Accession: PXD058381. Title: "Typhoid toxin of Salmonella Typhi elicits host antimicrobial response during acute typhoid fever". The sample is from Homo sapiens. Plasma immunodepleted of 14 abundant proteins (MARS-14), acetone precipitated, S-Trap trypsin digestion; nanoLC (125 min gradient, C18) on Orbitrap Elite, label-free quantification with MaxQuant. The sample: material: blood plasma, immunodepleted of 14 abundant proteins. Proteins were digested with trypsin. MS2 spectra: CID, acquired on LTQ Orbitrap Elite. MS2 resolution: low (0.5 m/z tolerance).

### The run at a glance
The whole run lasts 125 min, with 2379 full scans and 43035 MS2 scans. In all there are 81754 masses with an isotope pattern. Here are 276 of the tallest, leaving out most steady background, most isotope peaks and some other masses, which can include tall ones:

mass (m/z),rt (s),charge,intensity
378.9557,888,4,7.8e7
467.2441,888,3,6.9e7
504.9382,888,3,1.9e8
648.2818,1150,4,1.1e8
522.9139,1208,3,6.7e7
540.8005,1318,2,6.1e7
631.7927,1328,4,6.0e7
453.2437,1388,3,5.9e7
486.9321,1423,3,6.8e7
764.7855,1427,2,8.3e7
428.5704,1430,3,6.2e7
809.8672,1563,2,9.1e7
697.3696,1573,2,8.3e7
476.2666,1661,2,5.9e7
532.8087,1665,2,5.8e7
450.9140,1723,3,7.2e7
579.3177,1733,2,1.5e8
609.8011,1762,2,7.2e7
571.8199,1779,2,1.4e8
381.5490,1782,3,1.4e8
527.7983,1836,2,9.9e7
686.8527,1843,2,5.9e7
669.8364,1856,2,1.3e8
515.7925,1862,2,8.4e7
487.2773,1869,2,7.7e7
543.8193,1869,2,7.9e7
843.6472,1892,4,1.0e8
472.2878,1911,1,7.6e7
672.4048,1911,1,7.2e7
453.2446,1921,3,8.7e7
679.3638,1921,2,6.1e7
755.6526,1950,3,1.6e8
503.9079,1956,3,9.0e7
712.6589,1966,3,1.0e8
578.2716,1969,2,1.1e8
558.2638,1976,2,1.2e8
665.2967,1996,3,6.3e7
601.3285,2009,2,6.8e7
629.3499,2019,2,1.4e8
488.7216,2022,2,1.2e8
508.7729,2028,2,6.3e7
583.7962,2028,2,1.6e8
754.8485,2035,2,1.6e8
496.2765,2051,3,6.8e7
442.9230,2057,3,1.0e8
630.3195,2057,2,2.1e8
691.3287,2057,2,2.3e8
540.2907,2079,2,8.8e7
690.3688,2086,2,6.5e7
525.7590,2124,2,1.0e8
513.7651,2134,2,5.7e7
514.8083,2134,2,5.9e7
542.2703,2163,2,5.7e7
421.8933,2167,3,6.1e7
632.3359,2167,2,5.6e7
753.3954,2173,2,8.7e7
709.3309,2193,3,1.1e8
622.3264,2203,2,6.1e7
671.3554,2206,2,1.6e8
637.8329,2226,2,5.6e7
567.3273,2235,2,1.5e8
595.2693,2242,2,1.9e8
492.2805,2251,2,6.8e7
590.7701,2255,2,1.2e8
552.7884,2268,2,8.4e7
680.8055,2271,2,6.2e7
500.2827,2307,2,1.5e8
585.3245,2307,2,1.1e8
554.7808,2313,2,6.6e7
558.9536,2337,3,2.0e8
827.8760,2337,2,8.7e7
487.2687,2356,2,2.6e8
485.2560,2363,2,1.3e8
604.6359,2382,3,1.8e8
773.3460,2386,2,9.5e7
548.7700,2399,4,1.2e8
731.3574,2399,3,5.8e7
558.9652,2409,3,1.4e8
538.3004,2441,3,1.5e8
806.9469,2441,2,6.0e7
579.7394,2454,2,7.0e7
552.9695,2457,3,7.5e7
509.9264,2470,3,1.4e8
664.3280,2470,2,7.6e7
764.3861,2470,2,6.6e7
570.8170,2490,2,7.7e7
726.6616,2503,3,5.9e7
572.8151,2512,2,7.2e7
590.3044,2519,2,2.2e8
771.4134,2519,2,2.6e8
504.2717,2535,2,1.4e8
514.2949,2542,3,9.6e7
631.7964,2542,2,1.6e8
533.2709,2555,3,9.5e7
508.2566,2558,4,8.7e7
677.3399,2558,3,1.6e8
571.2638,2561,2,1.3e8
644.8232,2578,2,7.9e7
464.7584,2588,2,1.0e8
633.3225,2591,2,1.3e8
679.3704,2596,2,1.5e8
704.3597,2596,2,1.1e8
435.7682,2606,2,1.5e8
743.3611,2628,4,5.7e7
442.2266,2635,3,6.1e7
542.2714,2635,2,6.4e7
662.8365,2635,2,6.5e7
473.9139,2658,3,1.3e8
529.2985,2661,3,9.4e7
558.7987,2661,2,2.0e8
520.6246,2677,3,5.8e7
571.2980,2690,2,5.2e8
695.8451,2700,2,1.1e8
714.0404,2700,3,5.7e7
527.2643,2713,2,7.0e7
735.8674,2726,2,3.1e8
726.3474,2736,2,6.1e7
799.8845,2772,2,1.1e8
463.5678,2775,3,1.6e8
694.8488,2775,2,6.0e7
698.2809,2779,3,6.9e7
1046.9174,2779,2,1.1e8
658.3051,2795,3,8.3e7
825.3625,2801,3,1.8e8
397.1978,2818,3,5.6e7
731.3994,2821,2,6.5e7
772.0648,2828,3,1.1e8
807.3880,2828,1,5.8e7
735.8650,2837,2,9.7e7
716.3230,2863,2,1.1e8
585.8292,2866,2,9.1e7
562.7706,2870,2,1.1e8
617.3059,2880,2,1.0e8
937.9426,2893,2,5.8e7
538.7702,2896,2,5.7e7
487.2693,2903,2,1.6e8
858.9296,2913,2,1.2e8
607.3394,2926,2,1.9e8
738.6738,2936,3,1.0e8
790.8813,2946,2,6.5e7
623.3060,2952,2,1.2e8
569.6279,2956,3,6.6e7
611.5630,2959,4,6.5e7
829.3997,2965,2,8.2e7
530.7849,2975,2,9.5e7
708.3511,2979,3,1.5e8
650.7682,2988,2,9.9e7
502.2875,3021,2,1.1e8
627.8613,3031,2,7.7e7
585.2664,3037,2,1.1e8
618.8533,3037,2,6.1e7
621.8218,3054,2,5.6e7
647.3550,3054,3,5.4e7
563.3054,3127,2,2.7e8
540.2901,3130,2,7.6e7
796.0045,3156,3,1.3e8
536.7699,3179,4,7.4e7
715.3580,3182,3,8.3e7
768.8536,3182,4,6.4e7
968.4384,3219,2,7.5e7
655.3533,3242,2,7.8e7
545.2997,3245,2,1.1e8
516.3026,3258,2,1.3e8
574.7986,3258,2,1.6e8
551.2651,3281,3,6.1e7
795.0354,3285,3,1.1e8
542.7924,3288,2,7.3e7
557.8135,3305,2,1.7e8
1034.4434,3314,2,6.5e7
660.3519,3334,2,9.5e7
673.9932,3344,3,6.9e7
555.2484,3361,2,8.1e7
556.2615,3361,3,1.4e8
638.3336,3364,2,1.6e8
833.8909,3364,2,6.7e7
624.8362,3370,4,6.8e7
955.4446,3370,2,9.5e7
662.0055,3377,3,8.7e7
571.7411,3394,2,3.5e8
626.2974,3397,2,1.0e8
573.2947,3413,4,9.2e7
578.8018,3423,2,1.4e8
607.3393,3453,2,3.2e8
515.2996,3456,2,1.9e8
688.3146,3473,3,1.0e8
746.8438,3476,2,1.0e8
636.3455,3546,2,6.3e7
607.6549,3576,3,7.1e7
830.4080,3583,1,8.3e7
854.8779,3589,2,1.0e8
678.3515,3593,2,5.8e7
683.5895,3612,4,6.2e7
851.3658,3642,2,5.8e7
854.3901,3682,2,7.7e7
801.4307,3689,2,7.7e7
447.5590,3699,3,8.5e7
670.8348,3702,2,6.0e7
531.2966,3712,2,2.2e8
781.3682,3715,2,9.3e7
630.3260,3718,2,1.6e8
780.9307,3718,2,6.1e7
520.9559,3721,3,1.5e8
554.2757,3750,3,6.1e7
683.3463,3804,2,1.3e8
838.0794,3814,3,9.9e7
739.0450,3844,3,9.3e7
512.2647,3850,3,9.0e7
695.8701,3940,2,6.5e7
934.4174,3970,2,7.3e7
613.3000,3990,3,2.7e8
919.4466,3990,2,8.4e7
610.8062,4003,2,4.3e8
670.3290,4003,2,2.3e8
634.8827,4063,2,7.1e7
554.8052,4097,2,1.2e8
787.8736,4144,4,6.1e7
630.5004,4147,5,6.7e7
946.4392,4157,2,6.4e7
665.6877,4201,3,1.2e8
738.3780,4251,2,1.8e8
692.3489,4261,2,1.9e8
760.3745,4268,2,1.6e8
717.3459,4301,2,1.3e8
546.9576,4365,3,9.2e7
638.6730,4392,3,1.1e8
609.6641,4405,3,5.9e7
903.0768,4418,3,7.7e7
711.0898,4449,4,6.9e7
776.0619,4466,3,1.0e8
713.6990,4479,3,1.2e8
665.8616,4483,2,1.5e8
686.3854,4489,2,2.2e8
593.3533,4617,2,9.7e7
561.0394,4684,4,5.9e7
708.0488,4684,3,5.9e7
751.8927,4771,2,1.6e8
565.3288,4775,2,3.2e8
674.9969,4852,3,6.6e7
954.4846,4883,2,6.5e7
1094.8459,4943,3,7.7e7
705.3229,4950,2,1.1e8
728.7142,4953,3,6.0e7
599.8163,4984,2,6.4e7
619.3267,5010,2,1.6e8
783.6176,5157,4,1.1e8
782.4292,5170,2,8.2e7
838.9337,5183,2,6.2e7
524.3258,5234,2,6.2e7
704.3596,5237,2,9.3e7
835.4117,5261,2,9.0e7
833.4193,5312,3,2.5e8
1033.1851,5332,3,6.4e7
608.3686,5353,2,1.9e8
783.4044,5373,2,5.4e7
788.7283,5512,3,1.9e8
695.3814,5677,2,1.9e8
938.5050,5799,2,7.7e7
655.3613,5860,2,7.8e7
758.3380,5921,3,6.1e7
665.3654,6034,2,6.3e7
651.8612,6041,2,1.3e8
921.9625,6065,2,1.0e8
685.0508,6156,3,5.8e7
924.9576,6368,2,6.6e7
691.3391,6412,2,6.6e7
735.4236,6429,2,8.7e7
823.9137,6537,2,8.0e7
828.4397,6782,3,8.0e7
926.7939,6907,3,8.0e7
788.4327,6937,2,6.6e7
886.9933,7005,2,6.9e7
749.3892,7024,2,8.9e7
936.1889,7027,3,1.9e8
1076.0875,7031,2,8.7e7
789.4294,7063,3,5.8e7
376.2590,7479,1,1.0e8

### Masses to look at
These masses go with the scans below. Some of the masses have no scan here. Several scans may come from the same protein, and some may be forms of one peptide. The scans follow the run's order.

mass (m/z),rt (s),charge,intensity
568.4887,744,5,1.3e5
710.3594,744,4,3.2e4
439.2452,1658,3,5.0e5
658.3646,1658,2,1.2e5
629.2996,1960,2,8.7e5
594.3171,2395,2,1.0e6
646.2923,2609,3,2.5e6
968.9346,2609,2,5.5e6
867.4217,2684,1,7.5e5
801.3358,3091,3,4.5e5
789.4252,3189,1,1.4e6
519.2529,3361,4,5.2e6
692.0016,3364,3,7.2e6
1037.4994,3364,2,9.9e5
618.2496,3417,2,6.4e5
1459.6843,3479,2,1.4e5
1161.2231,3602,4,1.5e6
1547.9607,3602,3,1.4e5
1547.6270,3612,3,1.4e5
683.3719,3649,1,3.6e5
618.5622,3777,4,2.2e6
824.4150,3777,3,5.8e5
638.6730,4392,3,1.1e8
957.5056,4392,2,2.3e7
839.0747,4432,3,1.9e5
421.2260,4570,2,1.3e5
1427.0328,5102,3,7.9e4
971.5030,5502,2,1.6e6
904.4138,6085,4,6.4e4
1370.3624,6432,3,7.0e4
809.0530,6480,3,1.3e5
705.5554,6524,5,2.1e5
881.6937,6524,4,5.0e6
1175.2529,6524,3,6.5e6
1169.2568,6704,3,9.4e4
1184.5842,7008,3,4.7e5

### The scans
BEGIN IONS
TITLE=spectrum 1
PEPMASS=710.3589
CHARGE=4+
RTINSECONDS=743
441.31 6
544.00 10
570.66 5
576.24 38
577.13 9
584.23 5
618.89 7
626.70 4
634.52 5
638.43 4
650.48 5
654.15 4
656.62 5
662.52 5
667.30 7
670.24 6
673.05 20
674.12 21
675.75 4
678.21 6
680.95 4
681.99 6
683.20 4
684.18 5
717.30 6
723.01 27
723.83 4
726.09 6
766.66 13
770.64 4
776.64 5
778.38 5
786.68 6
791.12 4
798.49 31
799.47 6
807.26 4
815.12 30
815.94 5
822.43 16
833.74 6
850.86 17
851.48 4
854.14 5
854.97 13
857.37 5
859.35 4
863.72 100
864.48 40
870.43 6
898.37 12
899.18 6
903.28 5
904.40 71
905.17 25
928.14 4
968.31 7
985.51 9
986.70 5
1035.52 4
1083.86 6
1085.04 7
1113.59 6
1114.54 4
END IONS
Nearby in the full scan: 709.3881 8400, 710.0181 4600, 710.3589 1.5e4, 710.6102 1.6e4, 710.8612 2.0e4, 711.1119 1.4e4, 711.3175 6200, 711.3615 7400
Peptide call: KC[Carbamidomethyl]SAPEPSQKPPGKPC[Carbamidomethyl]PGLAYEQRR
Confidence in the match: very high, 99%
Fragment matches:
822.43,y6
766.66,y13++
815.12,y14++
863.72,y15++
576.24,y15+++
723.01,y19+++
798.49,y21+++
850.86,y23+++
904.40,y24+++
857.37,b8
985.51,b9
1113.59,b10
544.00,b5 or y14+++
673.05,b6 or b19+++
986.70,b9 M+1
1114.54,b10 M+1

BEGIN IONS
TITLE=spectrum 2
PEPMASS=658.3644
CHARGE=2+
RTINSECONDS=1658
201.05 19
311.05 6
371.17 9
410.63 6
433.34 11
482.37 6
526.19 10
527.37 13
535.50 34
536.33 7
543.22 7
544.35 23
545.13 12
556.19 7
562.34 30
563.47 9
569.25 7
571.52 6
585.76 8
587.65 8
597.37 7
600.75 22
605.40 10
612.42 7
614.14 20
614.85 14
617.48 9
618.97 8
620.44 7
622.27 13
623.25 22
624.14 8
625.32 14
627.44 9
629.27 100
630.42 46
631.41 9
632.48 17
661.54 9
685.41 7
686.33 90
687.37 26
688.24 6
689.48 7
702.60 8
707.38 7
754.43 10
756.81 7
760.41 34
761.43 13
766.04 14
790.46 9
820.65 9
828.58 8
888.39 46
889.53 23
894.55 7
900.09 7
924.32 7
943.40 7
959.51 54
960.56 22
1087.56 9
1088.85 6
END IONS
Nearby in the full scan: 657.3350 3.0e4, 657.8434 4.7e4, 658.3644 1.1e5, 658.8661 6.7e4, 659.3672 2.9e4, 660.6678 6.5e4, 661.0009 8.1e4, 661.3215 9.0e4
Peptide call: DLQAQVVESAKK
Confidence in the match: very high, 99%
Fragment matches:
433.34,y4
562.34,y5
661.54,y6
760.41,y7
888.39,y8
959.51,y9
1087.56,y10
600.75,y11++
556.19,b5
754.43,b7
535.50,y10-H2O++
201.05,a2
544.35,y10++ or y5-H2O
563.47,y5 M+1
761.43,y7 M+1
889.53,y8 M+1
960.56,y9 M+1

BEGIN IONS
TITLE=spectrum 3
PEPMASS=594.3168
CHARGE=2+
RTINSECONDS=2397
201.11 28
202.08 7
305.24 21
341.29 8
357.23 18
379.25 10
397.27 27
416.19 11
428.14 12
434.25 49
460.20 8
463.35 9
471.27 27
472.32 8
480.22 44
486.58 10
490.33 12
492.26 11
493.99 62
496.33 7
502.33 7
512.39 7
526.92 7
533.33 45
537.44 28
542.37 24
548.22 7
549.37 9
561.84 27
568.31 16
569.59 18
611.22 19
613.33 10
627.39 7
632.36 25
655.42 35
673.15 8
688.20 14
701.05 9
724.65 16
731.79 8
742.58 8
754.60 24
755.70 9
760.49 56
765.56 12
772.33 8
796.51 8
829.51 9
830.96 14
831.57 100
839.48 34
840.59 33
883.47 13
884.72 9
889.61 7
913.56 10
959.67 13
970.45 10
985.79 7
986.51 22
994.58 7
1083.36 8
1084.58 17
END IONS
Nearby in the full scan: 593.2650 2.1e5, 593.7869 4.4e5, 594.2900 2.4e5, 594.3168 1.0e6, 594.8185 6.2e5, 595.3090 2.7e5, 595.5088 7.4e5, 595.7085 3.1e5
Against scan 2, this peptide measures about 128.10 Da lighter. Recurring here: scan 2's b7. Shifted by that mass: that scan's b5 to 428.14 (b4 here), y4 to 305.24 (y3 here), y5 to 434.25 (y4 here), y6 to 533.33 (y5 here), y7 to 632.36 (y6 here).
Peptide call: DLQAQVVESAK
Confidence in the match: very high, 99%
Fragment matches:
305.24,y3
434.25,y4
533.33,y5
632.36,y6
760.49,y7
831.57,y8
959.67,y9
480.22,y9++
357.23,b3
428.14,b4
655.42,b6
754.60,b7
883.47,b8
970.45,b9
627.39,a6
201.11,a2 or y2-NH3
416.19,y8++ or y4-H2O
755.70,b7 M+1

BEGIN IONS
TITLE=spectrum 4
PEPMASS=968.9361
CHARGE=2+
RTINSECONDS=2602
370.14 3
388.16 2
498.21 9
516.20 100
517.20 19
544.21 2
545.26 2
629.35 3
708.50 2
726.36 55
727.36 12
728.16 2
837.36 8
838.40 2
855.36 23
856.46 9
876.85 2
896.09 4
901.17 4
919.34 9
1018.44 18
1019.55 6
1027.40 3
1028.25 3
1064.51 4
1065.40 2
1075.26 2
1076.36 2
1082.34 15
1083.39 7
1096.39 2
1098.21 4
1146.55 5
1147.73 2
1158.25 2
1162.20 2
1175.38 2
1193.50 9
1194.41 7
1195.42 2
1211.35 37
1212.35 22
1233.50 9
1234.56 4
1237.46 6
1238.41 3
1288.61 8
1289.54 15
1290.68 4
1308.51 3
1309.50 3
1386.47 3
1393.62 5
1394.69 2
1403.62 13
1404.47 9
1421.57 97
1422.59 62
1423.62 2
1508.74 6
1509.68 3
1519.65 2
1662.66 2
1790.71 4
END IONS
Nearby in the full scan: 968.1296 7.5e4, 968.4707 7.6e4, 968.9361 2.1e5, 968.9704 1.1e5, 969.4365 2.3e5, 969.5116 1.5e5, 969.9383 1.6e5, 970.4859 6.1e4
Peptide call: AIDEDC[Carbamidomethyl]SQYEPIPGSQK
Confidence in the match: very high, 99%
Fragment matches:
516.20,y5
629.35,y6
726.36,y7
855.36,y8
1018.44,y9
1146.55,y10
1233.50,y11
1508.74,y13
876.85,y15++
544.21,b5
919.34,b8
1082.34,b9
1211.35,b10
1308.51,b11
1421.57,b12
1662.66,b15
1790.71,b16
498.21,y5-H2O
837.36,y8-H2O
901.17,b8-H2O
1193.50,b10-H2O
1403.62,b12-H2O
517.20,y5 M+1
727.36,y7 M+1
856.46,y8 M+1
1019.55,y9 M+1
1083.39,b9 M+1
1147.73,y10 M+1
1212.35,b10 M+1
1234.56,y11 M+1
1309.50,b11 M+1
1422.59,b12 M+1
1509.68,y13 M+1

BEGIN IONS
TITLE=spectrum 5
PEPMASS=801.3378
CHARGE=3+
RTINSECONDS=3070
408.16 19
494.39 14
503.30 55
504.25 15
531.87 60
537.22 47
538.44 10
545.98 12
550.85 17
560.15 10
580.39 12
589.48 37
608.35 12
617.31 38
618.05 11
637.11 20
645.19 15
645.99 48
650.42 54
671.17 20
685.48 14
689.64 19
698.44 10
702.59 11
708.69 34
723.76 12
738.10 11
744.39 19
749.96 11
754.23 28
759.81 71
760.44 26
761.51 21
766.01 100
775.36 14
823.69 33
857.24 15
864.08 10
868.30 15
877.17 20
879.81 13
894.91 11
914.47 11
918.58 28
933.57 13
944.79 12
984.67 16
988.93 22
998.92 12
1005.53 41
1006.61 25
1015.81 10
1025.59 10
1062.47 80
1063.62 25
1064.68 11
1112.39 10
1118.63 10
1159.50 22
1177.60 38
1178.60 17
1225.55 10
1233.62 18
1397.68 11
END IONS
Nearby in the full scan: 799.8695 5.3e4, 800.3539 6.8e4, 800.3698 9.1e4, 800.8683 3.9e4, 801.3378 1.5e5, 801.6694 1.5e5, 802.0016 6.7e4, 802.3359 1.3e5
Peptide call: ATFGC[Carbamidomethyl]H[Oxidation]DGYSLDGPEEIEC[Carbamidomethyl]TK
Confidence in the match: moderate, 65%
Fragment matches:
408.16,y3
650.42,y5
1005.53,y8
503.30,y8++
1062.47,y9
531.87,y9++
1177.60,y10
589.48,y10++
645.99,y11++
857.24,y15++
1112.39,b10
1225.55,b11
1397.68,b13
877.17,b16++
1159.50,y10-H2O
580.39,y10-H2O++
988.93,b18-H2O++
537.22,y4 or b5
933.57,y16++ or b17++
1006.61,y8 M+1
1063.62,y9 M+1
1178.60,y10 M+1

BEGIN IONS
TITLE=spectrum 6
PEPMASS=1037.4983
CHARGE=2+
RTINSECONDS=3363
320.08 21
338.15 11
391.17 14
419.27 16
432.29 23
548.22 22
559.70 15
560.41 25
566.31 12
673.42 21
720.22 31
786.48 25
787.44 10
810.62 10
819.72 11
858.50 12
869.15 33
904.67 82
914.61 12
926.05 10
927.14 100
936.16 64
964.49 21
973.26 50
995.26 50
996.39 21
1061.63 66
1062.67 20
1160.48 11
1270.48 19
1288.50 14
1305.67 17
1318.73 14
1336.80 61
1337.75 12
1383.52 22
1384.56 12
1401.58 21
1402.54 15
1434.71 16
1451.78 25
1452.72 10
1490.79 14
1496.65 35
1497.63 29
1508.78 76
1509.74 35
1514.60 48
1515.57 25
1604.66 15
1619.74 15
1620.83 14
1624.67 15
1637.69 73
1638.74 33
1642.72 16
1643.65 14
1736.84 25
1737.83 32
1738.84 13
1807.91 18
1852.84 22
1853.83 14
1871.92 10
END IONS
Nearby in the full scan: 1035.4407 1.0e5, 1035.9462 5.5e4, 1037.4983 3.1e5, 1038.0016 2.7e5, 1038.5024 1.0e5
Peptide call: EHAVEGDC[Carbamidomethyl]DFQLLKLDGK
Confidence in the match: very high, 99%
Fragment matches:
432.29,y4
560.41,y5
673.42,y6
786.48,y7
914.61,y8
1061.63,y9
1336.80,y11
1451.78,y12
1508.78,y13
1637.69,y14
819.72,y14++
1736.84,y15
869.15,y15++
1807.91,y16
904.67,y16++
973.26,y17++
338.15,b3
566.31,b5
1160.48,b10
1288.50,b11
1401.58,b12
1514.60,b13
1642.72,b14
936.16,b16++
1318.73,y11-H2O
1434.71,y12-NH3
1490.79,y13-H2O
1619.74,y14-H2O
320.08,b3-H2O
419.27,b4-H2O
548.22,b5-H2O
720.22,b7-H2O
1270.48,b11-H2O
1383.52,b12-H2O
1496.65,b13-H2O
1624.67,b14-H2O
1737.83,b15-H2O
1852.84,b16-H2O
787.44,y7 M+1
1062.67,y9 M+1
1337.75,y11 M+1
1402.54,b12 M+1
1452.72,y12 M+1
1509.74,y13 M+1
1515.57,b13 M+1
1620.83,y14-H2O M+1
1638.74,y14 M+1
1643.65,b14 M+1

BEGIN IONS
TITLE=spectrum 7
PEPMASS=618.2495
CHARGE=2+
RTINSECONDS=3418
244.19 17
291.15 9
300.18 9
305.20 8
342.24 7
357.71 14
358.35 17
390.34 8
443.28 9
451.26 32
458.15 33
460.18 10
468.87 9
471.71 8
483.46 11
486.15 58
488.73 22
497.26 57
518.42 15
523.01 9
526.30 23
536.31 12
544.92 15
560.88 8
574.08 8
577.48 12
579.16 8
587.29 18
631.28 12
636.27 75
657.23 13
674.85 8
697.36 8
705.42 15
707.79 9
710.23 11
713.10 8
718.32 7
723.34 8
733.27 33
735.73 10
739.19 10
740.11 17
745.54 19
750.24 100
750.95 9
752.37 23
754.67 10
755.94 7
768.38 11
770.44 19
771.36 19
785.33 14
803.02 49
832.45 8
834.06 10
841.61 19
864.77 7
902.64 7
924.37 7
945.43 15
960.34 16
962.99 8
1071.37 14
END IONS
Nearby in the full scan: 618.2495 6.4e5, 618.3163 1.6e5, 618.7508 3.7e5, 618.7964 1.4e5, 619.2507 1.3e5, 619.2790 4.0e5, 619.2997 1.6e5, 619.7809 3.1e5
Peptide call: C[Pyro-carbamidomethyl]VGWNGQC[Carbamidomethyl]SGK
Confidence in the match: moderate, 70%
Fragment matches:
291.15,y3
451.26,y4
579.16,y5
636.27,y6
750.24,y7
468.87,y8++
497.26,y9++
300.18,b3
486.15,b4
657.23,b6
785.33,b7
945.43,b8
733.27,y7-NH3
1071.37,b10-H2O
458.15,a4

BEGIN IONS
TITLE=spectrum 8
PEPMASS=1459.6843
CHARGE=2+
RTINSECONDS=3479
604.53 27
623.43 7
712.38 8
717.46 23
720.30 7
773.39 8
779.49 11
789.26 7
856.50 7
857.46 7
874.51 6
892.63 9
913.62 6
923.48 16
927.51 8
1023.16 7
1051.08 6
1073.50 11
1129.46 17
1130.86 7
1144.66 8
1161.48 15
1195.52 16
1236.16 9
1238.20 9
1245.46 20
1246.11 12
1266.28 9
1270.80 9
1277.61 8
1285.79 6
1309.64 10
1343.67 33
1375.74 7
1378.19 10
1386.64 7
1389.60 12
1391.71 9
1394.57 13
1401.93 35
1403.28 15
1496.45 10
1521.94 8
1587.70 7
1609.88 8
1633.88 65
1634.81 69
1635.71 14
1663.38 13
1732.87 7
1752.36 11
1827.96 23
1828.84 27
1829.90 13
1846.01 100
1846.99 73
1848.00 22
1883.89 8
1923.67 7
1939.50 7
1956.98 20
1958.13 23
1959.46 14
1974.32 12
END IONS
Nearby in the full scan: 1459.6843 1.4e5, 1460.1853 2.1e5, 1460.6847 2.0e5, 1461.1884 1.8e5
Peptide call: NWETEITAQPDGGKTENC[Carbamidomethyl]AVLSGAANGK
Confidence in the match: high, 90%
Fragment matches:
604.53,y7
717.46,y8
1161.48,y12
1391.71,y14
789.26,y16++
1633.88,y17
1846.01,y19
923.48,y19++
1023.16,y21++
1245.46,y25++
1309.64,y26++
773.39,b6
874.51,b7
1073.50,b9
1285.79,b11
1386.64,b27++
1144.66,y12-NH3
1827.96,y19-H2O
1956.98,y20-NH3
856.50,b7-H2O
857.46,b7-NH3
927.51,b8-H2O
1634.81,y17 M+1
1828.84,y19-H2O M+1
1846.99,y19 M+1
1958.13,y20-NH3 M+1

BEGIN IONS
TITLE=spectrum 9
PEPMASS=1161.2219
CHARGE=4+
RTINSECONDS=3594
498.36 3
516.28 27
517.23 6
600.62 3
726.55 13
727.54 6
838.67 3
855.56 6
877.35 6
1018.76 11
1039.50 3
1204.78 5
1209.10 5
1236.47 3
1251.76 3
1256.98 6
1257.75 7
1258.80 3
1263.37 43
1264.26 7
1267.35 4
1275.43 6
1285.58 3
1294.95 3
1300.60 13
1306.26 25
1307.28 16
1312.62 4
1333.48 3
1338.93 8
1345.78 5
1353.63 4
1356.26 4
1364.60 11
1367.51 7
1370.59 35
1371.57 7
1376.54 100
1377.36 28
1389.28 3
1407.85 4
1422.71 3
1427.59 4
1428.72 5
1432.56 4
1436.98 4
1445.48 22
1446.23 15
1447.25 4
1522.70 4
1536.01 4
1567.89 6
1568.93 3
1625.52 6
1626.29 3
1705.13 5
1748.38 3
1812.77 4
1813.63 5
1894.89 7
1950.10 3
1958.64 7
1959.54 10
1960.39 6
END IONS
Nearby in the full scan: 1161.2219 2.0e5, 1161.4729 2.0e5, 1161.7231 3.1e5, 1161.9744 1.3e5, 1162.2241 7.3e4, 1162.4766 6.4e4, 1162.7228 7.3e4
Against scan 4, this peptide measures about 2705.00 Da heavier. Shared peaks include scan 4's y5, y7, y8 and y9.
Peptide call: HLVC[Carbamidomethyl]N[Deamidated]GDQDC[Carbamidomethyl]LDGSDEDDC[Carbamidomethyl]EDVRAIDEDC[Carbamidomethyl]SQYEPIPGSQK
Confidence in the match: low, 50%
Lower-ranked matches: HLVC[Carbamidomethyl]NGDQDC[Carbamidomethyl]LDGSDEDDC[Carbamidomethyl]EDVR[Deamidated]AIDEDC[Carbamidomethyl]SQYEPIPGSQK - very low, 15%
Fragment matches under the best match:
516.28,y5
726.55,y7
855.56,y8
1018.76,y9
1356.26,y23++
1536.01,y26++
1428.72,b12
1353.63,b23++
1389.28,b24++
1445.48,b25++
1567.89,b27++
1705.13,b29++
1812.77,b31++
1263.37,b32+++
1306.26,b33+++
1376.54,b35+++
498.36,y5-H2O
1370.59,b35-H2O+++
1300.60,b33-H2O+++ or b33-NH3+++
517.23,y5 M+1
727.54,y7 M+1

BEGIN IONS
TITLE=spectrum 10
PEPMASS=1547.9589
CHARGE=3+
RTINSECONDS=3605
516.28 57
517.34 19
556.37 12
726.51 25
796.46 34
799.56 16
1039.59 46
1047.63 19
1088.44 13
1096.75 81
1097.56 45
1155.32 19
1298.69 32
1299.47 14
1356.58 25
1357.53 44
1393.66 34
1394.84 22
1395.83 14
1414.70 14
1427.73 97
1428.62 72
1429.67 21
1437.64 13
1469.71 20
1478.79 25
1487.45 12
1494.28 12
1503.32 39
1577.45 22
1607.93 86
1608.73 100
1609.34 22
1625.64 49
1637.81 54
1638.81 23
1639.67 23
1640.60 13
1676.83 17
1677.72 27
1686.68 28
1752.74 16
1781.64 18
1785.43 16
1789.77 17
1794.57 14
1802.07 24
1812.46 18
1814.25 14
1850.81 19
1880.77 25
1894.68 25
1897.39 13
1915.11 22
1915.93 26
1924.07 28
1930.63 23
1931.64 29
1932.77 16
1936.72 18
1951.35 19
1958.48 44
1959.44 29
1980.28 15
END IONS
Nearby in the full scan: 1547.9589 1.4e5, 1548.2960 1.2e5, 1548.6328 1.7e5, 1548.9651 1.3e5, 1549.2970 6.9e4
Peptide call: none found

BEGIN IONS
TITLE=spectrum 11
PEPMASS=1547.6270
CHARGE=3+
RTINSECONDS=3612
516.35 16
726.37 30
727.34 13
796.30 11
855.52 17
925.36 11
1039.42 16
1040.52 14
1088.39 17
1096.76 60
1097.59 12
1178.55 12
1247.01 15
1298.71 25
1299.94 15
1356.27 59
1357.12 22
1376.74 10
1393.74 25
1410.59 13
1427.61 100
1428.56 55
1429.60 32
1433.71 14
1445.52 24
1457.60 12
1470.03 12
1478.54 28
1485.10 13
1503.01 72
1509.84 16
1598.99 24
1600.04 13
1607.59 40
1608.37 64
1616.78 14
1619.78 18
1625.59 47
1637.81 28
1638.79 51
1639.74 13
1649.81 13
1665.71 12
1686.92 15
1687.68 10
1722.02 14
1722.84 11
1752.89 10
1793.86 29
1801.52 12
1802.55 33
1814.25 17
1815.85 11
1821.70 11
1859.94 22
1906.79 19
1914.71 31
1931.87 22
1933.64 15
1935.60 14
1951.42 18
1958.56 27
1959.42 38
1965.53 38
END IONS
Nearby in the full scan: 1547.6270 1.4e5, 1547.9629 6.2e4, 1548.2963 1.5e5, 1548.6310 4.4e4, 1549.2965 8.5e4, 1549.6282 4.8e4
Against scan 4, the neutral mass is about 2704.00 Da heavier. The peaks in common include scan 4's y5, y7 and y8.
Peptide call: HLVC[Carbamidomethyl]NGDQDC[Carbamidomethyl]LDGSDEDDC[Carbamidomethyl]EDVRAIDEDC[Carbamidomethyl]SQYEPIPGSQK
Confidence in the match: high, 90%
Fragment matches:
516.35,y5
726.37,y7
855.52,y8
1393.74,y12
1637.81,y14
1752.89,y15
1096.76,y19++
1298.71,y22++
1356.27,y23++
1478.54,y25++
1607.59,y28++
1722.02,y30++
796.30,b7
1039.42,b9
1427.61,b12
1815.85,b16
1445.52,b25++
1503.01,b26++
1958.56,b33++
1376.74,y12-NH3
1619.78,y14-H2O
1410.59,b12-NH3
727.34,y7 M+1
1428.56,b12 M+1

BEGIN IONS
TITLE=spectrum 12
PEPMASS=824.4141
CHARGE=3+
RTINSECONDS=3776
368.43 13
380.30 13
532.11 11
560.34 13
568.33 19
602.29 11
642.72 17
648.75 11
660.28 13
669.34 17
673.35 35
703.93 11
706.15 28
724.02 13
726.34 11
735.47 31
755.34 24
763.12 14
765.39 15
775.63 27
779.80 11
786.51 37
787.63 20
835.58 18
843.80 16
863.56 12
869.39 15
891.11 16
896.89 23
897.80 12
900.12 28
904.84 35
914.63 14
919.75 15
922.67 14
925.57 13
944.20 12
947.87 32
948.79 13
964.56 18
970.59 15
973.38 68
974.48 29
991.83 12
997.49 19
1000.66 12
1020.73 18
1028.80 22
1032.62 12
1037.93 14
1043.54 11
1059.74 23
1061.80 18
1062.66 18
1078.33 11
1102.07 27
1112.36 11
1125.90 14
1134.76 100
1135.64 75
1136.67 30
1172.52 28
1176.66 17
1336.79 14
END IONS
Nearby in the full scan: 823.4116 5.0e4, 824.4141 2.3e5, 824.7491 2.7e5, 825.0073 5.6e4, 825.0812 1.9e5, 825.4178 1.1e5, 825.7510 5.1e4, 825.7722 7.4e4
Compared with scan 6, the neutral mass is about 397.24 Da heavier. Shared peaks include scan 6's y6, y7, y8, y9, y11, y15++, y16++ and y17++. Shifted by that mass, divided by the ion's charge: that scan's b3 to 735.47 (b6 here), b16++ to 1134.76 (b19++ here).
Peptide call: [Formyl]-QLKEHAVEGDC[Carbamidomethyl]DFQLLKLDGK
Confidence in the match: high, 90%
Fragment matches:
560.34,y5
673.35,y6
786.51,y7
914.63,y8
1061.80,y9
1176.66,y10
1336.79,y11
669.34,y11++
726.34,y12++
755.34,y13++
869.39,y15++
904.84,y16++
973.38,y17++
1037.93,y18++
735.47,b6
368.43,b6++
568.33,b10++
706.15,b12++
900.12,b15++
1134.76,b19++
380.30,b3-H2O
891.11,b15-H2O++
947.87,b16-H2O++ or b16-NH3++
1020.73,b17++ or b9
787.63,y7 M+1

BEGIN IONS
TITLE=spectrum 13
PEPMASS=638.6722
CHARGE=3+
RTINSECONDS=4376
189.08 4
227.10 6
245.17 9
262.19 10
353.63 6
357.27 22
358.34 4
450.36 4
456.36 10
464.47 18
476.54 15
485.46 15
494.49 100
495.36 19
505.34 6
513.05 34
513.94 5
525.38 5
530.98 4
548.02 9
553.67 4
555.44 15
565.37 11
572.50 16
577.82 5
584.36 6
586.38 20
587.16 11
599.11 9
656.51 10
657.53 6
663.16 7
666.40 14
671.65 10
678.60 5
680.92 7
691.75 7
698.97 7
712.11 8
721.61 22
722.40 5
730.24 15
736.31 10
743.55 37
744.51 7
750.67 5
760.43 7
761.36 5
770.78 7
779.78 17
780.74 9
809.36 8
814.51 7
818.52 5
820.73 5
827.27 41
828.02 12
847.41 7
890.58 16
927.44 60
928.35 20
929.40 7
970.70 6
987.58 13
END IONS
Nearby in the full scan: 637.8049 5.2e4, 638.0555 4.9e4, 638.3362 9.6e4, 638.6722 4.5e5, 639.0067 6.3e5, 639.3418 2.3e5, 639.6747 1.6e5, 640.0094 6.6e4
Peptide call: TC[Carbamidomethyl]PKPDDLPFSTVVPLK
Confidence in the match: very high, 99%
Fragment matches:
357.27,y3
456.36,y4
555.44,y5
656.51,y6
743.55,y7
890.58,y8
987.58,y9
494.49,y9++
827.27,y15++
262.19,b2
584.36,b5
814.51,b7
927.44,b8
464.47,b8++
513.05,b9++
586.38,b10++
730.24,b13++
779.78,b14++
485.46,y9-H2O++
358.34,y3 M+1
744.51,y7 M+1
928.35,b8 M+1

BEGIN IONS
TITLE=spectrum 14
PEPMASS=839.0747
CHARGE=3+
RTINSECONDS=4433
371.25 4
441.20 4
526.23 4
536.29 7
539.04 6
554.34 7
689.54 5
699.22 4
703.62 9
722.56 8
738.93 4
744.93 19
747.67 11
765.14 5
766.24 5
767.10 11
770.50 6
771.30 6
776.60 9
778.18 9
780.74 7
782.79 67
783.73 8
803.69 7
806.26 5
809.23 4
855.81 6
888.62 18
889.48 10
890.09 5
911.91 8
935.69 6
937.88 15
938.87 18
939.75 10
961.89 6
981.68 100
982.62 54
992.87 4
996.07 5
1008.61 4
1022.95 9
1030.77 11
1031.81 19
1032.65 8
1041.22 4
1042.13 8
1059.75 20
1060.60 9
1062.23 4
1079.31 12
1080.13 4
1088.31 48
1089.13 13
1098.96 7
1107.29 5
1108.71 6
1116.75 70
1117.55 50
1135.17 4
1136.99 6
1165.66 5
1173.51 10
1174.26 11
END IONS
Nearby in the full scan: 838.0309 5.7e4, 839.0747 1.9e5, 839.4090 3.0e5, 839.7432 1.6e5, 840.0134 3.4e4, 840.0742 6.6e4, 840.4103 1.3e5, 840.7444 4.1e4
Peptide call: GLLGGGVSVEDC[Carbamidomethyl]C[Carbamidomethyl]LNTAFAYQKR
Confidence in the match: high, 90%
Fragment matches:
888.62,y14++
937.88,y15++
981.68,y16++
1059.75,y18++
1088.31,y19++
1116.75,y20++
744.93,y20+++
1173.51,y21++
782.79,y21+++
554.34,b7
536.29,b7-H2O
722.56,b9-H2O

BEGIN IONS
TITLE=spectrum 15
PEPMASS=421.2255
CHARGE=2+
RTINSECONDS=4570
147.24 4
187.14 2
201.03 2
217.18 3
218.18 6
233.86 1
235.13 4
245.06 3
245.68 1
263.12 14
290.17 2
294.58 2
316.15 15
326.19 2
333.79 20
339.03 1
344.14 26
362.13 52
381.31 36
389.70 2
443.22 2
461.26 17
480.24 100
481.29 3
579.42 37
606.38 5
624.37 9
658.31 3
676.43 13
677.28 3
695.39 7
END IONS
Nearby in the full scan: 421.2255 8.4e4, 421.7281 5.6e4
Peptide call: [Formyl]-FSVVYAK
Confidence in the match: moderate, 75%
Lower-ranked matches: FS[Formyl]VVYAK - very low, 15%
Fragment matches under the best match:
147.24,y1
218.18,y2
381.31,y3
480.24,y4
579.42,y5
290.17,y5++
333.79,y6++
263.12,b2
362.13,b3
461.26,b4
624.37,b5
695.39,b6
245.06,b2-H2O
344.14,b3-H2O
443.22,b4-H2O
606.38,b5-H2O
235.13,a2
481.29,y4 M+1

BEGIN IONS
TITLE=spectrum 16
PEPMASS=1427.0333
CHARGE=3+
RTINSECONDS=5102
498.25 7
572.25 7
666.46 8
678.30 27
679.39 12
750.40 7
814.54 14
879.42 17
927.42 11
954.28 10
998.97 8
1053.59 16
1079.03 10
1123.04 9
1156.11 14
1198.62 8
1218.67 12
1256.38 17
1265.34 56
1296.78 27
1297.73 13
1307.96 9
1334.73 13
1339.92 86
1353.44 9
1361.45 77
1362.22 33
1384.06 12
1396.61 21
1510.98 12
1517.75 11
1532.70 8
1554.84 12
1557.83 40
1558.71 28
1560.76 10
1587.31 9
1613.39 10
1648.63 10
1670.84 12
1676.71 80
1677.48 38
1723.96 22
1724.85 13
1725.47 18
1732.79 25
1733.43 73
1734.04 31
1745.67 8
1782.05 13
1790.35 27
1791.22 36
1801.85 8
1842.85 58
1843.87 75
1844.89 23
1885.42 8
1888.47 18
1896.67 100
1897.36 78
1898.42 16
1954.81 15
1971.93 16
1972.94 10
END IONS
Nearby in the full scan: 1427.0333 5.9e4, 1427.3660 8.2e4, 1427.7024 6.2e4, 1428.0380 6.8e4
Peptide call: TC[Carbamidomethyl]PKPDDLPFSTVVPLKTFYEPGEEITYSC[Carbamidomethyl]KPGYVSR as its M+1 isotope
Confidence in the match: high, 90%
Fragment matches:
678.30,y6
1053.59,y9
1745.67,y15
1842.85,y16
1971.93,y17
1256.38,y21++
1361.45,y23++
1510.98,y26++
1676.71,y29++
1732.79,y30++
1790.35,y31++
1896.67,y33++
814.54,b7
927.42,b8
1557.83,b14
998.97,b18++
666.46,b18+++
1218.67,b21++
1613.39,b28++
1198.62,y10-H2O
1670.84,y14-H2O
1954.81,y17-NH3
1723.96,y30-H2O++
1339.92,y35+++ or b35+++
679.39,y6 M+1
1558.71,b14 M+1
1843.87,y16 M+1
1972.94,y17 M+1

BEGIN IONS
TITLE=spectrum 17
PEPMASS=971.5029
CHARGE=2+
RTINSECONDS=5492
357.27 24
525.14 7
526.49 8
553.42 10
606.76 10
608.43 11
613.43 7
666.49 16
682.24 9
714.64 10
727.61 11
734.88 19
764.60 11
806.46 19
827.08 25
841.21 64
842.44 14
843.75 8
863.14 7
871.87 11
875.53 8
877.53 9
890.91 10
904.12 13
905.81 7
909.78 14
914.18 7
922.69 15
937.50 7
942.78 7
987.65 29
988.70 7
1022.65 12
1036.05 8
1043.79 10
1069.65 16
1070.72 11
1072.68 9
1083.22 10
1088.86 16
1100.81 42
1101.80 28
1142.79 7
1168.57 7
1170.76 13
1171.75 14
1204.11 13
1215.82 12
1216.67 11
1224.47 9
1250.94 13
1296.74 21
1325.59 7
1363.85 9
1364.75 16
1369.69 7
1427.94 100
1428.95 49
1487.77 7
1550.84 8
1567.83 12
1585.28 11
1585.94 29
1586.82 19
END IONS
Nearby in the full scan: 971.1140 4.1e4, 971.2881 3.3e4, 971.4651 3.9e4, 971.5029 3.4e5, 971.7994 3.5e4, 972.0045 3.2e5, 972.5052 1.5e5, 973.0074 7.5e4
Peptide call: [Formyl]-TC[Carbamidomethyl]PKPDDLPFSTVVPLK
Confidence in the match: very low, 35%
Fragment matches:
357.27,y3
987.65,y9
1100.81,y10
1215.82,y11
608.43,y11++
1427.94,y13
714.64,y13++
827.08,y15++
727.61,b6
1585.94,b14
937.50,b8-H2O
1369.69,b12-H2O
1567.83,b14-H2O
988.70,y9 M+1
1101.80,y10 M+1
1216.67,y11 M+1
1428.95,y13 M+1
1586.82,b14 M+1

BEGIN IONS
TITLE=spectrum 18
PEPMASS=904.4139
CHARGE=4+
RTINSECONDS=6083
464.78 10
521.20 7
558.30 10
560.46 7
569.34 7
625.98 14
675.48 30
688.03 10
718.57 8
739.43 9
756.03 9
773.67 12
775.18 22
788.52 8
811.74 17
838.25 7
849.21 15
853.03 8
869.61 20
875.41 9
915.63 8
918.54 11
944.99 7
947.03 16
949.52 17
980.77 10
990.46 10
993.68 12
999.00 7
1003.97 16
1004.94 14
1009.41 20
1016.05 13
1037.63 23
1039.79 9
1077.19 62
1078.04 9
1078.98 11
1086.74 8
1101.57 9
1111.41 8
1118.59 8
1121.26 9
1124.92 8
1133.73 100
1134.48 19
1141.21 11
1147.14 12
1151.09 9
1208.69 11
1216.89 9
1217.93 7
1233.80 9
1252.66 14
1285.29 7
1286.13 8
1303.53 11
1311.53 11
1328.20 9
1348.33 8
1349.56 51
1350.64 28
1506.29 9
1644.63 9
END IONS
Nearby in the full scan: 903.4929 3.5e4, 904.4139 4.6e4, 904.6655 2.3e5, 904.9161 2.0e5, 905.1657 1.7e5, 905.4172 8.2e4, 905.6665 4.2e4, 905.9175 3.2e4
Peptide call: M[Oxidation]RKDDIMLDEGMLQSLMELPDQYNYGMYAK
Confidence in the match: very low, 25%
Lower-ranked matches: MRKDDIMLDEGM[Oxidation]LQSLMELPDQYNYGMYAK - very low, 25%; MRKDDIM[Oxidation]LDEGMLQSLMELPDQYNYGMYAK - very low, 20%; MRKDDIMLDEGMLQSLM[Oxidation]ELPDQYNYGMYAK - very low, 20%
Fragment matches under the best match:
1009.41,y8
1349.56,y11
918.54,y15++
1134.48,b9
947.03,b16++
1077.19,b18++
718.57,b18+++
1133.73,b19++
756.03,b19+++
788.52,b20+++
869.61,b22+++
1078.98,b27+++
675.48,y11++ or b17+++
1303.53,b22++ or b11-NH3
1350.64,y11 M+1

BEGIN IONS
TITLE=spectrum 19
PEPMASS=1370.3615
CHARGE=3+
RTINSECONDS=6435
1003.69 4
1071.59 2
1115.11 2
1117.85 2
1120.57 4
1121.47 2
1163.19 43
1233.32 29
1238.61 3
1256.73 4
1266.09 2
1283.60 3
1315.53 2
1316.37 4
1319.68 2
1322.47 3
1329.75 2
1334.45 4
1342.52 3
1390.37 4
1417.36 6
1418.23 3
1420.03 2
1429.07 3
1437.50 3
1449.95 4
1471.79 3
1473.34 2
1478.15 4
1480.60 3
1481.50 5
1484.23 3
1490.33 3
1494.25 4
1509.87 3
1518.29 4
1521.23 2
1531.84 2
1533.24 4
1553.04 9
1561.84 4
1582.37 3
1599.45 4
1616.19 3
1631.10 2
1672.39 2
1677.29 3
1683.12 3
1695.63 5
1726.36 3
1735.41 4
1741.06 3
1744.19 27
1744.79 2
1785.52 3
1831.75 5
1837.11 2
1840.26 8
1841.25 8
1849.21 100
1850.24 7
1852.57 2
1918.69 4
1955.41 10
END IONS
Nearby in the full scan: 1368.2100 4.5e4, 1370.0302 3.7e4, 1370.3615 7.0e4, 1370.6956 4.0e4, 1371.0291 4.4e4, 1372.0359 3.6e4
Peptide call: AQLVPLPPSTYVEFTVSGTDC[Carbamidomethyl]VAKEATEAAKC[Carbamidomethyl]NLLAEK as its M+1 isotope
Confidence in the match: high, 85%
Fragment matches:
1233.32,y23++
1283.60,y24++
1553.04,y28++
1744.19,y32++
1163.19,y32+++
1849.21,y34++
1955.41,y36++
1531.84,b29++
1840.26,y34-H2O++ or y34-NH3++

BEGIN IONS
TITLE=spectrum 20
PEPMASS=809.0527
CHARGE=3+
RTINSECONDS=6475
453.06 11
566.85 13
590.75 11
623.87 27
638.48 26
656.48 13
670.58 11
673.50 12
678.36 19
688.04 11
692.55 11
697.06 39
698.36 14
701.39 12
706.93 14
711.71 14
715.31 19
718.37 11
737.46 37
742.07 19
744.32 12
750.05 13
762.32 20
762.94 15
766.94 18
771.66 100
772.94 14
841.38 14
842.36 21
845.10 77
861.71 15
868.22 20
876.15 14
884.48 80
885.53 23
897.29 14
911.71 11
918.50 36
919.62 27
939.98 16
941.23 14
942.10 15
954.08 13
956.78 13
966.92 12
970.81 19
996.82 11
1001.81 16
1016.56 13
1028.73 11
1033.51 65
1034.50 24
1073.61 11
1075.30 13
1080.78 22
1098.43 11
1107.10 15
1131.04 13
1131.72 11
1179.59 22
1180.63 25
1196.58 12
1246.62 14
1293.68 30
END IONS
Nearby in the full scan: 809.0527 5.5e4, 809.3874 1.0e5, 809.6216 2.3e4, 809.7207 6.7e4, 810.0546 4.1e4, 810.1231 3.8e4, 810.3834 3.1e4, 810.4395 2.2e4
Peptide call: LVDFYVM[Oxidation]PVVNVDGYDYSWK
Confidence in the match: very high, 99%
Fragment matches:
698.36,y5
918.50,y7
1033.51,y8
566.85,y9++
1246.62,y10
623.87,y10++
673.50,y11++
771.66,y13++
845.10,y14++
1107.10,y18++
737.46,b6
884.48,b7
1179.59,b10
1293.68,b11
697.06,b12++
688.04,b12-H2O++
638.48,b5 or b11-H2O++
885.53,b7 M+1
919.62,y7 M+1
1034.50,y8 M+1

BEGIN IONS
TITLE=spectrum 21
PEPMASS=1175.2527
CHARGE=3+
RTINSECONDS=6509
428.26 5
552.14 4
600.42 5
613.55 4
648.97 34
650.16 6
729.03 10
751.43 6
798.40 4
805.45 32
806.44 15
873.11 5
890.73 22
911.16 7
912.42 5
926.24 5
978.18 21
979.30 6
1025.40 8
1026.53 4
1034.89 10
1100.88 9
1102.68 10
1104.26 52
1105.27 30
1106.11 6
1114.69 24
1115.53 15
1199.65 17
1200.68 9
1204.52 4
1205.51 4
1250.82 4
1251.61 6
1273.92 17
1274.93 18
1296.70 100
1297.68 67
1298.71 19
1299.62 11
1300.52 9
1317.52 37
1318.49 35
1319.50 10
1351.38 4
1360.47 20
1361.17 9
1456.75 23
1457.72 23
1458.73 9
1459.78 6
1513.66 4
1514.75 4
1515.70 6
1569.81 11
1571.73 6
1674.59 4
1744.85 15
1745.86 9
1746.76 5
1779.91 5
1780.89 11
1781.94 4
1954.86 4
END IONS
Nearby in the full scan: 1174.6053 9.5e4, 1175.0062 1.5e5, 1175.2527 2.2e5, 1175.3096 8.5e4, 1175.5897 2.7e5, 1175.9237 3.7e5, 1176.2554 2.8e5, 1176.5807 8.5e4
Peptide call: C[Carbamidomethyl]TEEGKWSPELPVC[Carbamidomethyl]APIIC[Carbamidomethyl]PPPSIPTFATLR
Confidence in the match: high, 90%
Fragment matches:
805.45,y7
1102.68,y10
1199.65,y11
600.42,y11++
1296.70,y12
648.97,y12++
1456.75,y13
729.03,y13++
1569.81,y14
1779.91,y16
890.73,y16++
926.24,y17++
1104.26,y20++
1273.92,y23++
1204.52,b10
1317.52,b11
1513.66,b13
1744.85,b15
873.11,b15++
1954.86,b17
978.18,b17++
1034.89,b18++
1114.69,b19++
1360.47,b24++
912.42,b16-H2O++
1025.40,b18-H2O++
806.44,y7 M+1
1200.68,y11 M+1
1297.68,y12 M+1
1318.49,b11 M+1
1457.72,y13 M+1
1514.75,b13 M+1
1745.86,b15 M+1

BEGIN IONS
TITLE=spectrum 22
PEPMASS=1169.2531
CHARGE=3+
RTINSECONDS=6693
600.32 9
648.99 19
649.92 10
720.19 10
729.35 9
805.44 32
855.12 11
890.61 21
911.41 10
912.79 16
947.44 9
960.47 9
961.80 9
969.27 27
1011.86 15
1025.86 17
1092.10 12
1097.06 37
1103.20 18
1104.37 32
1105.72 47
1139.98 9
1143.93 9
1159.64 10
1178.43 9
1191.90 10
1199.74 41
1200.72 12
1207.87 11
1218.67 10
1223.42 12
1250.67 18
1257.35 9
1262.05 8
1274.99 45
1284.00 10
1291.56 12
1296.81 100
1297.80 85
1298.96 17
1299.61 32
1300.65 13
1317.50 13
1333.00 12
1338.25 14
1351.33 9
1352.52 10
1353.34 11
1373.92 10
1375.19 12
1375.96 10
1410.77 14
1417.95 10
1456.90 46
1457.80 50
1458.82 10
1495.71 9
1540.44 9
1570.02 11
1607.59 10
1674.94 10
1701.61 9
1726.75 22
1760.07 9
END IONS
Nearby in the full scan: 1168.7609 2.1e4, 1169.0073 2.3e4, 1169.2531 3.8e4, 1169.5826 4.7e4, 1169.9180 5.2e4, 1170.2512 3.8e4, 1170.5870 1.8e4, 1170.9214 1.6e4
Peptide call: C[Carbamidomethyl]T[Dehydrated]EEGKWSPELPVC[Carbamidomethyl]APIIC[Carbamidomethyl]PPPSIPTFATLR
Confidence in the match: very low, 15%
Lower-ranked matches: C[Carbamidomethyl]TE[Dehydrated]EGKWSPELPVC[Carbamidomethyl]APIIC[Carbamidomethyl]PPPSIPTFATLR - very low, 5%; C[Carbamidomethyl]TEE[Dehydrated]GKWSPELPVC[Carbamidomethyl]APIIC[Carbamidomethyl]PPPSIPTFATLR - very low, 5%; C[Carbamidomethyl]TEEGKWS[Dehydrated]PELPVC[Carbamidomethyl]APIIC[Carbamidomethyl]PPPSIPTFATLR - very low, 5%
Fragment matches under the best match:
805.44,y7
1199.74,y11
1296.81,y12
648.99,y12++
1456.90,y13
1570.02,y14
890.61,y16++
1104.37,y20++
1317.50,y24++
960.47,b8
1299.61,b11
1495.71,b13
1726.75,b15
912.79,b16++
969.27,b17++
1025.86,b18++
1105.72,b19++
1351.33,b24++
855.12,b15-H2O++
1200.72,y11 M+1
1297.80,y12 M+1
1300.65,b11 M+1
1457.80,y13 M+1

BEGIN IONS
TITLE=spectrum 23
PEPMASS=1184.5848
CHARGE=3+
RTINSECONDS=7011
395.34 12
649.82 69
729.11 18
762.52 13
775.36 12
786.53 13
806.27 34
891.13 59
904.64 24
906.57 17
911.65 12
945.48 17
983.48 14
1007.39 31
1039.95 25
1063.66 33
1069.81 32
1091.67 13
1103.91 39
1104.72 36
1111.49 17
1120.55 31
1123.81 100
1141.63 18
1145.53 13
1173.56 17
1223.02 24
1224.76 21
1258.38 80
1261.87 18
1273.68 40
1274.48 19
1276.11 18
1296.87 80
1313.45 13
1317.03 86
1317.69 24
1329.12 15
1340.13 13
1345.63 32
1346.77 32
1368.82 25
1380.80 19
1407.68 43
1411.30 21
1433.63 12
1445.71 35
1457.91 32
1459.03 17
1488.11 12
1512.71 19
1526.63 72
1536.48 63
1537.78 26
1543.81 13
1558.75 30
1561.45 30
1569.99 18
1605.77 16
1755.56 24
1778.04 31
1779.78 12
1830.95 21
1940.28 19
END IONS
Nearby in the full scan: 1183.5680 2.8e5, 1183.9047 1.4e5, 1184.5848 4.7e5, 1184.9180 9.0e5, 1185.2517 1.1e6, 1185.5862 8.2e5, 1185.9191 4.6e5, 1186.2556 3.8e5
Peptide call: [Formyl]-C[Carbamidomethyl]TEEGKWSPELPVC[Carbamidomethyl]APIIC[Carbamidomethyl]PPPSIPTFATLR
Confidence in the match: very low, 35%
Fragment matches:
1296.87,y12
729.11,y13++
1569.99,y14
1273.68,y23++
1345.63,b11
1537.78,b27-H2O++
1346.77,b11 M+1

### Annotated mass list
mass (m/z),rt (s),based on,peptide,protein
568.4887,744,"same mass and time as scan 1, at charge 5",KC[Carbamidomethyl]SAPEPSQKPPGKPC[Carbamidomethyl]PGLAYEQRR,CFP
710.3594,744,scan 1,KC[Carbamidomethyl]SAPEPSQKPPGKPC[Carbamidomethyl]PGLAYEQRR,CFP
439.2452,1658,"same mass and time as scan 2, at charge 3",DLQAQVVESAKK,"spg of Streptococcus sp., a contaminant"
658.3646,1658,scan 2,DLQAQVVESAKK,"spg of Streptococcus sp., a contaminant"
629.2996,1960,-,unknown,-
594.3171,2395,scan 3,DLQAQVVESAK,"spg of Streptococcus sp., a contaminant"
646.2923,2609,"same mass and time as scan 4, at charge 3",AIDEDC[Carbamidomethyl]SQYEPIPGSQK,C8A
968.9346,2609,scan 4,AIDEDC[Carbamidomethyl]SQYEPIPGSQK,C8A
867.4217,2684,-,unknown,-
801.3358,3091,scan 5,ATFGC[Carbamidomethyl]H[Oxidation]DGYSLDGPEEIEC[Carbamidomethyl]TK (uncertain),"APOH, if the peptide is right"
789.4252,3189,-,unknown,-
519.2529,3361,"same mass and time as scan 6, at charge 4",EHAVEGDC[Carbamidomethyl]DFQLLKLDGK,AHSG
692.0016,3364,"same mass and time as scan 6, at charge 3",EHAVEGDC[Carbamidomethyl]DFQLLKLDGK,AHSG
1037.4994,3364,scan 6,EHAVEGDC[Carbamidomethyl]DFQLLKLDGK,AHSG
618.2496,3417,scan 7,C[Pyro-carbamidomethyl]VGWNGQC[Carbamidomethyl]SGK (uncertain),"CFP, if the peptide is right"
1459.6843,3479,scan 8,NWETEITAQPDGGKTENC[Carbamidomethyl]AVLSGAANGK,CLEC3B
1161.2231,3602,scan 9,HLVC[Carbamidomethyl]N[Deamidated]GDQDC[Carbamidomethyl]LDGSDEDDC[Carbamidomethyl]EDVRAIDEDC[Carbamidomethyl]SQYEPIPGSQK (uncertain),"C8A, if the peptide is right"
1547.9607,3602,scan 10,unknown,-
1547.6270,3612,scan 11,HLVC[Carbamidomethyl]NGDQDC[Carbamidomethyl]LDGSDEDDC[Carbamidomethyl]EDVRAIDEDC[Carbamidomethyl]SQYEPIPGSQK,C8A
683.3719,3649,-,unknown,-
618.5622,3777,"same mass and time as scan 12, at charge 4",[Formyl]-QLKEHAVEGDC[Carbamidomethyl]DFQLLKLDGK,AHSG
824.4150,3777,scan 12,[Formyl]-QLKEHAVEGDC[Carbamidomethyl]DFQLLKLDGK,AHSG
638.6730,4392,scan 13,TC[Carbamidomethyl]PKPDDLPFSTVVPLK,APOH
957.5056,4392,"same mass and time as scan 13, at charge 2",TC[Carbamidomethyl]PKPDDLPFSTVVPLK,APOH
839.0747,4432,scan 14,GLLGGGVSVEDC[Carbamidomethyl]C[Carbamidomethyl]LNTAFAYQKR,CFP
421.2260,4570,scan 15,[Formyl]-FSVVYAK (site uncertain),AHSG
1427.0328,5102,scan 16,TC[Carbamidomethyl]PKPDDLPFSTVVPLKTFYEPGEEITYSC[Carbamidomethyl]KPGYVSR as its M+1 isotope,APOH
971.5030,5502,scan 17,[Formyl]-TC[Carbamidomethyl]PKPDDLPFSTVVPLK (only a guess),"APOH, if the peptide is right"
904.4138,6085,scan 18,M[Oxidation]RKDDIMLDEGMLQSLMELPDQYNYGMYAK (site uncertain),C8A
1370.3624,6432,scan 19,AQLVPLPPSTYVEFTVSGTDC[Carbamidomethyl]VAKEATEAAKC[Carbamidomethyl]NLLAEK as its M+1 isotope,AHSG
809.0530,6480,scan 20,LVDFYVM[Oxidation]PVVNVDGYDYSWK,CPB2
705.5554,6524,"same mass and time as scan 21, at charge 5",C[Carbamidomethyl]TEEGKWSPELPVC[Carbamidomethyl]APIIC[Carbamidomethyl]PPPSIPTFATLR,APOH
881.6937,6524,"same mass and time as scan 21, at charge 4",C[Carbamidomethyl]TEEGKWSPELPVC[Carbamidomethyl]APIIC[Carbamidomethyl]PPPSIPTFATLR,APOH
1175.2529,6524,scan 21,C[Carbamidomethyl]TEEGKWSPELPVC[Carbamidomethyl]APIIC[Carbamidomethyl]PPPSIPTFATLR,APOH
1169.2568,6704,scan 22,C[Carbamidomethyl]T[Dehydrated]EEGKWSPELPVC[Carbamidomethyl]APIIC[Carbamidomethyl]PPPSIPTFATLR (only a guess),"APOH, if the peptide is right"
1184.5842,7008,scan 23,[Formyl]-C[Carbamidomethyl]TEEGKWSPELPVC[Carbamidomethyl]APIIC[Carbamidomethyl]PPPSIPTFATLR (only a guess),"APOH, if the peptide is right"

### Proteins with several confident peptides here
- Scans 1 and 14: 2 peptides of Properdin (CFP, P27918). These scans cover residues 45-67 and 223-247 of its 469 residues. Scan 7 may belong here too.
- Scans 2 and 3: 2 peptides of Immunoglobulin G-binding protein G (spg, P06654, Streptococcus sp.), a common contaminant. These scans cover residues 139-150 of its 448 residues.
- Scans 4, 11 and 18: 3 peptides of Complement component C8 alpha chain (C8A, P07357). These scans cover residues 112-151 and 303-332 of its 584 residues. Scan 9 may belong here too.
- Scans 6, 12, 15 and 19: 4 peptides of Alpha-2-HS-glycoprotein (AHSG, P02765). These scans cover residues 104-131 and 188-225 of its 367 residues.
- Scans 13, 16 and 21: 3 peptides of Beta-2-glycoprotein 1 (APOH, P02749). These scans cover residues 22-58 and 124-154 of its 345 residues. Scans 5, 17, 22 and 23 may belong here too.